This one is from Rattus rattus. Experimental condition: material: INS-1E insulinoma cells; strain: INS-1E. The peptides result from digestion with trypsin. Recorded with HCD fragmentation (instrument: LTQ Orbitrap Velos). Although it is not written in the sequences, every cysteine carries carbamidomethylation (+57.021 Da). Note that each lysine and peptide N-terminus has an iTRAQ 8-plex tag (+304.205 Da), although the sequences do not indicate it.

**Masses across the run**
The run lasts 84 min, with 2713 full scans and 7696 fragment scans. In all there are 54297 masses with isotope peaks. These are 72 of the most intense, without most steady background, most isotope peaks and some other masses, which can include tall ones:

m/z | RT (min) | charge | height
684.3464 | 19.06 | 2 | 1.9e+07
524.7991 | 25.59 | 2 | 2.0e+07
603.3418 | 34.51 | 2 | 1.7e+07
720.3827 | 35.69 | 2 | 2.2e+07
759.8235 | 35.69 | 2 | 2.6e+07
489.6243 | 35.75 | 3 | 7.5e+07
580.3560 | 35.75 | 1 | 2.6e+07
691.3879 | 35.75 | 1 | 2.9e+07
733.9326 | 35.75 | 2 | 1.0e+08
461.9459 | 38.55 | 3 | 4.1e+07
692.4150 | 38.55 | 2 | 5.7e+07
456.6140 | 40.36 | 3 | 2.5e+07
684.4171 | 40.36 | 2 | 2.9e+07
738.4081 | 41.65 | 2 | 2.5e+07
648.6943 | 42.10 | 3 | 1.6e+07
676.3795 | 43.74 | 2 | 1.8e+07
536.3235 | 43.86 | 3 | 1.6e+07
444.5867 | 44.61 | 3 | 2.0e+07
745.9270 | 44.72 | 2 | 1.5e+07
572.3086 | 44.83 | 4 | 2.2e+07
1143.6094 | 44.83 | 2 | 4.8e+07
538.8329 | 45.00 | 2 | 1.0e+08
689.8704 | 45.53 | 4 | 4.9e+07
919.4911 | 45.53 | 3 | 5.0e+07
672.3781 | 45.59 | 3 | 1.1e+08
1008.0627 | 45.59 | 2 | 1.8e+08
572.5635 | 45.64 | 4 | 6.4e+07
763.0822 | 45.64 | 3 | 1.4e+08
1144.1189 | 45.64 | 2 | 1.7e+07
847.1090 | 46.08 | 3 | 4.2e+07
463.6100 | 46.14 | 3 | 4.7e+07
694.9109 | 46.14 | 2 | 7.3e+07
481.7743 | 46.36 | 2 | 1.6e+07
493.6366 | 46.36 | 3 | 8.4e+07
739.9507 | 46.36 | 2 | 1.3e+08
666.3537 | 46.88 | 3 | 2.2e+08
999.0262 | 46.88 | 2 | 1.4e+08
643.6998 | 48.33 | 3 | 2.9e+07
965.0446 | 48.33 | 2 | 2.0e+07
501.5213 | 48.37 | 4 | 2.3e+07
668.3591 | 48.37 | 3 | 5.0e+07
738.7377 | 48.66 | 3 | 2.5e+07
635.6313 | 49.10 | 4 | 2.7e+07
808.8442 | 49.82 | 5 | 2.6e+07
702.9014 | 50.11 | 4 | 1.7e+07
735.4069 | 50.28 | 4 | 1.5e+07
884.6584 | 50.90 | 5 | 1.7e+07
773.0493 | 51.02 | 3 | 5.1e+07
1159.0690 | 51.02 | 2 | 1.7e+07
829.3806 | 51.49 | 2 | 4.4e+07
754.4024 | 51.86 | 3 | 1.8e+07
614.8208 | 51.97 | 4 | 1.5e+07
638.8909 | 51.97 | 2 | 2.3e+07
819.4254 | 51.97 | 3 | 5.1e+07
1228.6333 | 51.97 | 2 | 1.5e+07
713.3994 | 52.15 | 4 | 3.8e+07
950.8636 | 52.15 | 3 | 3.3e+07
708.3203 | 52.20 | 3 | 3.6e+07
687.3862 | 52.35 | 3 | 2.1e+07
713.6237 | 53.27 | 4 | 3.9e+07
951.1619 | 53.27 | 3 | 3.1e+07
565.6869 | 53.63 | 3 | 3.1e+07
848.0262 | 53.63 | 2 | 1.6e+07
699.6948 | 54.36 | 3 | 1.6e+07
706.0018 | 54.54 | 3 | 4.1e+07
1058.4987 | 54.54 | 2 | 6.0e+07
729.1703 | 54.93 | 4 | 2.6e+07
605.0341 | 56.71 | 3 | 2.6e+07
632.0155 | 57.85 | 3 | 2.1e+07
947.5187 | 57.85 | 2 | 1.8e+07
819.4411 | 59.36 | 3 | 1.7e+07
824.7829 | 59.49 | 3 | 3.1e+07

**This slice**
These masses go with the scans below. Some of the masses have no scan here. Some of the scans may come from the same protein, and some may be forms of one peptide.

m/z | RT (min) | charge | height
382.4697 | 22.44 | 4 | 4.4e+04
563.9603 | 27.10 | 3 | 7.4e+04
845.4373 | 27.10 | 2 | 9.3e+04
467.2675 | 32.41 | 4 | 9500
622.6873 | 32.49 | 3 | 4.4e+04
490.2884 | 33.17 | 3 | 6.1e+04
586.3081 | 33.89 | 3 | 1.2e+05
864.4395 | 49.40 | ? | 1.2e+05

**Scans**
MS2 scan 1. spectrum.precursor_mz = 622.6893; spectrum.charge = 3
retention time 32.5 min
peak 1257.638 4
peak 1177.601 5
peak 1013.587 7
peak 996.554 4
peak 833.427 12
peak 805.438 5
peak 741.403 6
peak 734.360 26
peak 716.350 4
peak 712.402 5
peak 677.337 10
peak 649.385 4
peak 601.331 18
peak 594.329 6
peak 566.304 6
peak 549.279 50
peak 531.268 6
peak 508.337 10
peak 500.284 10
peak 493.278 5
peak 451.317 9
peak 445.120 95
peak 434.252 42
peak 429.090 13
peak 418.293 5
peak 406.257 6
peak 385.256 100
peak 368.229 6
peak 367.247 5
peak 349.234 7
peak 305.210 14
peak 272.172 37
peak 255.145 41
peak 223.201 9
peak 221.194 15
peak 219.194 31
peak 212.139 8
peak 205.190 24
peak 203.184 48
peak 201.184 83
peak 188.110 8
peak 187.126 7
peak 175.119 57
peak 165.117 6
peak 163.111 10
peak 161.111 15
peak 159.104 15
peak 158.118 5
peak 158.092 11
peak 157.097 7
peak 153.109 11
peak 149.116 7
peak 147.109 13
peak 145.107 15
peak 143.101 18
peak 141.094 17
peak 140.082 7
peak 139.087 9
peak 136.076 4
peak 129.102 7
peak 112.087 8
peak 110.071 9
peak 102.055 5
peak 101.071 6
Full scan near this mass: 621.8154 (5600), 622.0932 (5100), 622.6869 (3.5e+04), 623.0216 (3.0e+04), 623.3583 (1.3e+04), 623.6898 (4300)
Best hit: EDQGVKTDLPR
Confidence: 0.99
Interpreted peaks:
peak 1257.638 4 [none]
peak 1177.601 5 [none]
peak 1013.587 7 [none]
peak 996.554 4 [none]
peak 833.427 12 [b5]
peak 805.438 5 [a5]
peak 741.403 6 [b8++]
peak 734.360 26 [b4]
peak 716.350 4 [b4-H2O]
peak 712.402 5 [none]
peak 677.337 10 [b3]
peak 649.385 4 [KTD internal]
peak 601.331 18 [y5]
peak 594.329 6 [none]
peak 566.304 6 [none]
peak 549.279 50 [b2]
peak 531.268 6 [b2-H2O]
peak 508.337 10 [none]
peak 500.284 10 [y4]
peak 493.278 5 [none]
peak 451.317 9 [none]
peak 445.120 95 [none]
peak 434.252 42 [b1]
peak 429.090 13 [none]
peak 418.293 5 [none]
peak 406.257 6 [a1]
peak 385.256 100 [y3]
peak 368.229 6 [y3-NH3]
peak 367.247 5 [y3-H2O]
peak 349.234 7 [none]
peak 305.210 14 [intact tag]
peak 272.172 37 [y2]
peak 255.145 41 [y2-NH3]
peak 223.201 9 [none]
peak 221.194 15 [none]
peak 219.194 31 [none]
peak 212.139 8 [none]
peak 205.190 24 [none]
peak 203.184 48 [none]
peak 201.184 83 [none]
peak 188.110 8 [none]
peak 187.126 7 [none]
peak 175.119 57 [y1]
peak 165.117 6 [none]
peak 163.111 10 [none]
peak 161.111 15 [none]
peak 159.104 15 [none]
peak 158.118 5 [none]
peak 158.092 11 [y1-NH3]
peak 157.097 7 [GV internal]
peak 153.109 11 [none]
peak 149.116 7 [none]
peak 147.109 13 [none]
peak 145.107 15 [none]
peak 143.101 18 [none]
peak 141.094 17 [none]
peak 140.082 7 [none]
peak 139.087 9 [none]
peak 136.076 4 [none]
peak 129.102 7 [GV-CO internal]
peak 112.087 8 [Imm-R-NH3]
peak 110.071 9 [none]
peak 102.055 5 [Imm-E]
peak 101.071 6 [Imm-Q]

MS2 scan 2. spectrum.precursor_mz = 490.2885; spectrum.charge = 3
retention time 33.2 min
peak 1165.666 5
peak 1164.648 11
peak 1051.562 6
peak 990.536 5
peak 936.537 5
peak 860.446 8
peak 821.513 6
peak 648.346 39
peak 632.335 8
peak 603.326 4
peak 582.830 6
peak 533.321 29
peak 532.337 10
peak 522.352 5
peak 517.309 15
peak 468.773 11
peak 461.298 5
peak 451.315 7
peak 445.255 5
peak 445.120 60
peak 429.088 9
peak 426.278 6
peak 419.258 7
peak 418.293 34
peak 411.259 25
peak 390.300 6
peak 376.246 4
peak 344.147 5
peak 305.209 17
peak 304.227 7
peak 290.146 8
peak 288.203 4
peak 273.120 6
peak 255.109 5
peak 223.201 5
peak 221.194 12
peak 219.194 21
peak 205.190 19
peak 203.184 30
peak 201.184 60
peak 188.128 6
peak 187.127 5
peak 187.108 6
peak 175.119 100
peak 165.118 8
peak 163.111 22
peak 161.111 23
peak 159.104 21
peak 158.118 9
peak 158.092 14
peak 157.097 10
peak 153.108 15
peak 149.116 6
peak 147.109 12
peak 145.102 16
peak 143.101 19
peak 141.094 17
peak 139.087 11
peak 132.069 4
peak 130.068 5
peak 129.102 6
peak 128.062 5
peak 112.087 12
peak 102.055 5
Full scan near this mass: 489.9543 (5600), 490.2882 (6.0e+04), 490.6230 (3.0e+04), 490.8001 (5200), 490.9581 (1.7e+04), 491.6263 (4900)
Best hit: LDDVKDR
Confidence: 0.99
Interpreted peaks:
peak 1165.666 5 [none]
peak 1164.648 11 [none]
peak 1051.562 6 [y6]
peak 990.536 5 [none]
peak 936.537 5 [y5]
peak 860.446 8 [none]
peak 821.513 6 [y4]
peak 648.346 39 [b3]
peak 632.335 8 [none]
peak 603.326 4 [none]
peak 582.830 6 [none]
peak 533.321 29 [b2]
peak 532.337 10 [none]
peak 522.352 5 [none]
peak 517.309 15 [none]
peak 468.773 11 [y5++]
peak 461.298 5 [none]
peak 451.315 7 [none]
peak 445.255 5 [none]
peak 445.120 60 [none]
peak 429.088 9 [none]
peak 426.278 6 [none]
peak 419.258 7 [none]
peak 418.293 34 [b1]
peak 411.259 25 [y4++]
peak 390.300 6 [a1]
peak 376.246 4 [none]
peak 344.147 5 [none]
peak 305.209 17 [intact tag]
peak 304.227 7 [none]
peak 290.146 8 [y2]
peak 288.203 4 [none]
peak 273.120 6 [y2-NH3]
peak 255.109 5 [none]
peak 223.201 5 [none]
peak 221.194 12 [none]
peak 219.194 21 [none]
peak 205.190 19 [none]
peak 203.184 30 [none]
peak 201.184 60 [none]
peak 188.128 6 [none]
peak 187.127 5 [none]
peak 187.108 6 [none]
peak 175.119 100 [y1]
peak 165.118 8 [none]
peak 163.111 22 [none]
peak 161.111 23 [none]
peak 159.104 21 [none]
peak 158.118 9 [none]
peak 158.092 14 [y1-NH3]
peak 157.097 10 [none]
peak 153.108 15 [none]
peak 149.116 6 [none]
peak 147.109 12 [none]
peak 145.102 16 [none]
peak 143.101 19 [none]
peak 141.094 17 [none]
peak 139.087 11 [none]
peak 132.069 4 [none]
peak 130.068 5 [none]
peak 129.102 6 [none]
peak 128.062 5 [none]
peak 112.087 12 [Imm-R-NH3]
peak 102.055 5 [none]

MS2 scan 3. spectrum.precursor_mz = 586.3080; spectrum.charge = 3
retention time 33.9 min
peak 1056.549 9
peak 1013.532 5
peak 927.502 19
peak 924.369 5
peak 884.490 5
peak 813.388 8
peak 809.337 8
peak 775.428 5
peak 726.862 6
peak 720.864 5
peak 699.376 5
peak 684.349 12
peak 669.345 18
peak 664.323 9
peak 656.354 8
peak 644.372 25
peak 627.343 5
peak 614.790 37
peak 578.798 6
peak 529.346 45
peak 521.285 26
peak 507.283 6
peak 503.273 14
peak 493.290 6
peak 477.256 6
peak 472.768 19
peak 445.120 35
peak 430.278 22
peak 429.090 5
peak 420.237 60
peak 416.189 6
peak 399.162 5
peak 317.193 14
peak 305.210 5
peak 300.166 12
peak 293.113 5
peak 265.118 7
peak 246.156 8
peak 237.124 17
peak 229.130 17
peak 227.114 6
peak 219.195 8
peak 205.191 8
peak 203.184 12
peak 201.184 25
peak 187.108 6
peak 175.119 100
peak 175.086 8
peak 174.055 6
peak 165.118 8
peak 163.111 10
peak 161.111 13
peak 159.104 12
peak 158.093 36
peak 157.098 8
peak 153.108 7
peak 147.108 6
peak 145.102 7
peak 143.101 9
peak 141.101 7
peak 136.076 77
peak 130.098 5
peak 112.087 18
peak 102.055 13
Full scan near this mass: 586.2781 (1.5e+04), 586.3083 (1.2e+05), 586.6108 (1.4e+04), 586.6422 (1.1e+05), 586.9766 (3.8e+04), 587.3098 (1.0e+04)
Best hit: DTYEGSRDVLAAR
Confidence: 0.99
Interpreted peaks:
peak 1056.549 9 [y10-NH3]
peak 1013.532 5 [none]
peak 927.502 19 [y9-NH3]
peak 924.369 5 [none]
peak 884.490 5 [none]
peak 813.388 8 [b4]
peak 809.337 8 [none]
peak 775.428 5 [none]
peak 726.862 6 [none]
peak 720.864 5 [b10++]
peak 699.376 5 [none]
peak 684.349 12 [b3]
peak 669.345 18 [y12++]
peak 664.323 9 [b9++]
peak 656.354 8 [a3]
peak 644.372 25 [y6]
peak 627.343 5 [y6-NH3]
peak 614.790 37 [b8++]
peak 578.798 6 [none]
peak 529.346 45 [y5]
peak 521.285 26 [b2]
peak 507.283 6 [none]
peak 503.273 14 [b2-H2O]
peak 493.290 6 [a2]
peak 477.256 6 [none]
peak 472.768 19 [y9++]
peak 445.120 35 [none]
peak 430.278 22 [y4]
peak 429.090 5 [none]
peak 420.237 60 [b1]
peak 416.189 6 [GSRD internal]
peak 399.162 5 [none]
peak 317.193 14 [y3]
peak 305.210 5 [intact tag]
peak 300.166 12 [y3-NH3]
peak 293.113 5 [YE internal]
peak 265.118 7 [TY internal]
peak 246.156 8 [y2]
peak 237.124 17 [TY-CO internal]
peak 229.130 17 [y2-NH3]
peak 227.114 6 [none]
peak 219.195 8 [none]
peak 205.191 8 [none]
peak 203.184 12 [none]
peak 201.184 25 [none]
peak 187.108 6 [none]
peak 175.119 100 [y1]
peak 175.086 8 [none]
peak 174.055 6 [none]
peak 165.118 8 [none]
peak 163.111 10 [none]
peak 161.111 13 [none]
peak 159.104 12 [none]
peak 158.093 36 [y1-NH3]
peak 157.098 8 [none]
peak 153.108 7 [none]
peak 147.108 6 [none]
peak 145.102 7 [none]
peak 143.101 9 [none]
peak 141.101 7 [none]
peak 136.076 77 [Imm-Y]
peak 130.098 5 [none]
peak 112.087 18 [Imm-R-NH3]
peak 102.055 13 [Imm-E]

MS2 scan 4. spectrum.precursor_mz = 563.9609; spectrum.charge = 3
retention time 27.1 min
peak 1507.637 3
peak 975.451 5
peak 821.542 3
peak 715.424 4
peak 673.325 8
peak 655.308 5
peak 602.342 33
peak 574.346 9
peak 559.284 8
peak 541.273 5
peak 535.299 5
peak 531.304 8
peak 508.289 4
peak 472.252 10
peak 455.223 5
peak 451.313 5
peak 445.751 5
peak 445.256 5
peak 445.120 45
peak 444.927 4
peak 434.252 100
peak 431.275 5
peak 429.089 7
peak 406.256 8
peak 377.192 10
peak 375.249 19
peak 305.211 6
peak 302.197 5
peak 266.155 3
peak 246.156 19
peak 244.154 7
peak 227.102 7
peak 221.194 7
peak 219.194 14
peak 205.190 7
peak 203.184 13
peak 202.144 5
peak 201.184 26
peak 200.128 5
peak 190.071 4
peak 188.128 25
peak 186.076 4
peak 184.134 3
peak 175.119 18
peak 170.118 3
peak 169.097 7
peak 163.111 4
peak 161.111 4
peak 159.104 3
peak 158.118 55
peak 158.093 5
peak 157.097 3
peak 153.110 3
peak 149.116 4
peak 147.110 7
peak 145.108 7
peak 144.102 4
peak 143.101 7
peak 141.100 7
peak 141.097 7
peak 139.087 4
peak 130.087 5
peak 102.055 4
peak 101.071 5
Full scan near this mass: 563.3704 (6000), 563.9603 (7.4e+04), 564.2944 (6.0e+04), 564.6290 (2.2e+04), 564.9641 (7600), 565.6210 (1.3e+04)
Best hit: EPAISSQNSPEAR
Confidence: 0.99
Interpreted peaks:
peak 1507.637 3 [none]
peak 975.451 5 [y9]
peak 821.542 3 [none]
peak 715.424 4 [b4]
peak 673.325 8 [y6]
peak 655.308 5 [y6-H2O]
peak 602.342 33 [b3]
peak 574.346 9 [a3]
peak 559.284 8 [y5]
peak 541.273 5 [y5-H2O]
peak 535.299 5 [none]
peak 531.304 8 [b2]
peak 508.289 4 [none]
peak 472.252 10 [y4]
peak 455.223 5 [y4-NH3]
peak 451.313 5 [none]
peak 445.751 5 [none]
peak 445.256 5 [none]
peak 445.120 45 [none]
peak 444.927 4 [none]
peak 434.252 100 [b1]
peak 431.275 5 [none]
peak 429.089 7 [none]
peak 406.256 8 [a1]
peak 377.192 10 [none]
peak 375.249 19 [none]
peak 305.211 6 [intact tag]
peak 302.197 5 [none]
peak 266.155 3 [none]
peak 246.156 19 [y2]
peak 244.154 7 [none]
peak 227.102 7 [none]
peak 221.194 7 [none]
peak 219.194 14 [none]
peak 205.190 7 [none]
peak 203.184 13 [none]
peak 202.144 5 [none]
peak 201.184 26 [none]
peak 200.128 5 [none]
peak 190.071 4 [none]
peak 188.128 25 [none]
peak 186.076 4 [none]
peak 184.134 3 [none]
peak 175.119 18 [y1]
peak 170.118 3 [none]
peak 169.097 7 [none]
peak 163.111 4 [none]
peak 161.111 4 [none]
peak 159.104 3 [none]
peak 158.118 55 [none]
peak 158.093 5 [y1-NH3]
peak 157.097 3 [none]
peak 153.110 3 [none]
peak 149.116 4 [none]
peak 147.110 7 [none]
peak 145.108 7 [none]
peak 144.102 4 [none]
peak 143.101 7 [none]
peak 141.100 7 [none]
peak 141.097 7 [none]
peak 139.087 4 [none]
peak 130.087 5 [none]
peak 102.055 4 [Imm-E]
peak 101.071 5 [Imm-Q]

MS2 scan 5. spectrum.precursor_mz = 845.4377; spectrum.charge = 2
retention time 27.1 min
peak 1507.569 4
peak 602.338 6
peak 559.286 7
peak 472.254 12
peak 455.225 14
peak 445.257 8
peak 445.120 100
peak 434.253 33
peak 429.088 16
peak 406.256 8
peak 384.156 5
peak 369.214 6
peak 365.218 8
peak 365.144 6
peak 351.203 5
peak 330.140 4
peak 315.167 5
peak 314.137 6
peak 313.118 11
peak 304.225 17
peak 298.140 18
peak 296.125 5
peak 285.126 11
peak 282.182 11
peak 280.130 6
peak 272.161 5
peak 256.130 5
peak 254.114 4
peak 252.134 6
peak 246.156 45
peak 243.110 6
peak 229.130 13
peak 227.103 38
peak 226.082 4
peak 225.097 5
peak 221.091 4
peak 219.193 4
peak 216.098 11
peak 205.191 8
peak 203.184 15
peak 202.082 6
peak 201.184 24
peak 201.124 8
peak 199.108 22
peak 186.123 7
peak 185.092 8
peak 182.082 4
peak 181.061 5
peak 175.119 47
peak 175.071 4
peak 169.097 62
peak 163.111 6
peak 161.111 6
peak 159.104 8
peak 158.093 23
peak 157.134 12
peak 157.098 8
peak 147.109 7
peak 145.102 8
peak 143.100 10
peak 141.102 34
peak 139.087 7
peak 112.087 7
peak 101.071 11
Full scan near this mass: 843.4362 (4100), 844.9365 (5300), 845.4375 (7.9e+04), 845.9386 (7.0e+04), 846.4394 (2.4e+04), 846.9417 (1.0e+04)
The same neutral mass as scan 4, at another charge and at about the same time. Shared peaks include scan 4's b1, b3, y1, y2, y4 and y5.
Best hit: EPAISSQNSPEAR
Confidence: 0.99
Interpreted peaks:
peak 1507.569 4 [none]
peak 602.338 6 [b3]
peak 559.286 7 [y5]
peak 472.254 12 [y4]
peak 455.225 14 [y4-NH3]
peak 445.257 8 [none]
peak 445.120 100 [none]
peak 434.253 33 [b1]
peak 429.088 16 [none]
peak 406.256 8 [a1]
peak 384.156 5 [none]
peak 369.214 6 [PAIS internal]
peak 365.218 8 [none]
peak 365.144 6 [none]
peak 351.203 5 [none]
peak 330.140 4 [SQN internal]
peak 315.167 5 [none]
peak 314.137 6 [SPE internal]
peak 313.118 11 [none]
peak 304.225 17 [none]
peak 298.140 18 [PEA internal]
peak 296.125 5 [SPE-H2O internal]
peak 285.126 11 [none]
peak 282.182 11 [PAI internal]
peak 280.130 6 [PEA-H2O internal]
peak 272.161 5 [AIS internal]
peak 256.130 5 [none]
peak 254.114 4 [none]
peak 252.134 6 [none]
peak 246.156 45 [y2]
peak 243.110 6 [none]
peak 229.130 13 [y2-NH3]
peak 227.103 38 [none]
peak 226.082 4 [none]
peak 225.097 5 [none]
peak 221.091 4 [none]
peak 219.193 4 [none]
peak 216.098 11 [none]
peak 205.191 8 [none]
peak 203.184 15 [none]
peak 202.082 6 [none]
peak 201.184 24 [none]
peak 201.124 8 [none]
peak 199.108 22 [none]
peak 186.123 7 [none]
peak 185.092 8 [none]
peak 182.082 4 [none]
peak 181.061 5 [none]
peak 175.119 47 [y1]
peak 175.071 4 [none]
peak 169.097 62 [none]
peak 163.111 6 [none]
peak 161.111 6 [none]
peak 159.104 8 [none]
peak 158.093 23 [y1-NH3]
peak 157.134 12 [none]
peak 157.098 8 [none]
peak 147.109 7 [none]
peak 145.102 8 [none]
peak 143.100 10 [none]
peak 141.102 34 [none]
peak 139.087 7 [none]
peak 112.087 7 [Imm-R-NH3]
peak 101.071 11 [Imm-Q]

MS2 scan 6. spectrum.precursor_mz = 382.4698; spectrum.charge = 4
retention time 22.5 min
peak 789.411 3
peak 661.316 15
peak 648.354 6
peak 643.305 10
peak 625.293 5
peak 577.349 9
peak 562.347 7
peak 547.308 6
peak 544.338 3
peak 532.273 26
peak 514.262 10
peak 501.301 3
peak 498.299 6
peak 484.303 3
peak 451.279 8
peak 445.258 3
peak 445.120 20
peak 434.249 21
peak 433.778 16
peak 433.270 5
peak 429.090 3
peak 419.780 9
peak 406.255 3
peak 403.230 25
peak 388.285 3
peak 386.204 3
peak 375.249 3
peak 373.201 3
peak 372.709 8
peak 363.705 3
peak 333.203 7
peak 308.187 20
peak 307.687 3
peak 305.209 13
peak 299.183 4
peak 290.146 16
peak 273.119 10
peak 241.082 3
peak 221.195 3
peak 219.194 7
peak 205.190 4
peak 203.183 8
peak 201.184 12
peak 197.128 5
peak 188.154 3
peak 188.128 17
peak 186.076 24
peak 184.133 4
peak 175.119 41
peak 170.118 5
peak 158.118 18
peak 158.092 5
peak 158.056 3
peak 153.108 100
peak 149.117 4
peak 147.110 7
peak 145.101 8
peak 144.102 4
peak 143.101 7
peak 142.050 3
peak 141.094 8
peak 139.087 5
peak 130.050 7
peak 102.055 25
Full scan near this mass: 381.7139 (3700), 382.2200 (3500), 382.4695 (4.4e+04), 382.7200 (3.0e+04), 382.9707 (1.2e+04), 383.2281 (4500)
Best hit: EKEELDR
Confidence: 0.50
Competing matches: EKEEIDR, 0.50
Interpreted peaks, assuming the first:
peak 789.411 3 [none]
peak 661.316 15 [y5]
peak 648.354 6 [none]
peak 643.305 10 [y5-H2O]
peak 625.293 5 [none]
peak 577.349 9 [none]
peak 562.347 7 [none]
peak 547.308 6 [y6++]
peak 544.338 3 [none]
peak 532.273 26 [y4]
peak 514.262 10 [y4-H2O]
peak 501.301 3 [none]
peak 498.299 6 [b3++]
peak 484.303 3 [none]
peak 451.279 8 [none]
peak 445.258 3 [none]
peak 445.120 20 [none]
peak 434.249 21 [none]
peak 433.778 16 [b2++]
peak 433.270 5 [none]
peak 429.090 3 [none]
peak 419.780 9 [none]
peak 406.255 3 [none]
peak 403.230 25 [y3]
peak 388.285 3 [none]
peak 386.204 3 [y3-NH3]
peak 375.249 3 [none]
peak 373.201 3 [none]
peak 372.709 8 [none]
peak 363.705 3 [none]
peak 333.203 7 [none]
peak 308.187 20 [none]
peak 307.687 3 [none]
peak 305.209 13 [intact tag]
peak 299.183 4 [none]
peak 290.146 16 [y2]
peak 273.119 10 [y2-NH3]
peak 241.082 3 [none]
peak 221.195 3 [none]
peak 219.194 7 [none]
peak 205.190 4 [none]
peak 203.183 8 [none]
peak 201.184 12 [none]
peak 197.128 5 [none]
peak 188.154 3 [none]
peak 188.128 17 [none]
peak 186.076 24 [none]
peak 184.133 4 [none]
peak 175.119 41 [y1]
peak 170.118 5 [none]
peak 158.118 18 [none]
peak 158.092 5 [y1-NH3]
peak 158.056 3 [none]
peak 153.108 100 [none]
peak 149.117 4 [none]
peak 147.110 7 [none]
peak 145.101 8 [none]
peak 144.102 4 [none]
peak 143.101 7 [none]
peak 142.050 3 [none]
peak 141.094 8 [none]
peak 139.087 5 [none]
peak 130.050 7 [none]
peak 102.055 25 [Imm-E]

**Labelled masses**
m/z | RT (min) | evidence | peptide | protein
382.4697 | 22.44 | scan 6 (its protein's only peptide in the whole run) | EKEELDR (I or L uncertain) | Cdc37 (or a close relative) (rests on one peptide)
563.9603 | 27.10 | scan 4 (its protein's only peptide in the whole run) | EPAISSQNSPEAR | Tcea1 (rests on one peptide)
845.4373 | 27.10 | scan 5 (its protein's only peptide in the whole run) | EPAISSQNSPEAR | Tcea1 (rests on one peptide)
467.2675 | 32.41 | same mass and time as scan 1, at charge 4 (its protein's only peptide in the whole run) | EDQGVKTDLPR | Mast3 (rests on one peptide)
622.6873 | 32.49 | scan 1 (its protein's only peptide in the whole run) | EDQGVKTDLPR | Mast3 (rests on one peptide)
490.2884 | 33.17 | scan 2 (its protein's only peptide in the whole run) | LDDVKDR | Pkn2 (rests on one peptide)
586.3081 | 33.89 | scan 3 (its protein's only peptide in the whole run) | DTYEGSRDVLAAR | Rtn4 (rests on one peptide)
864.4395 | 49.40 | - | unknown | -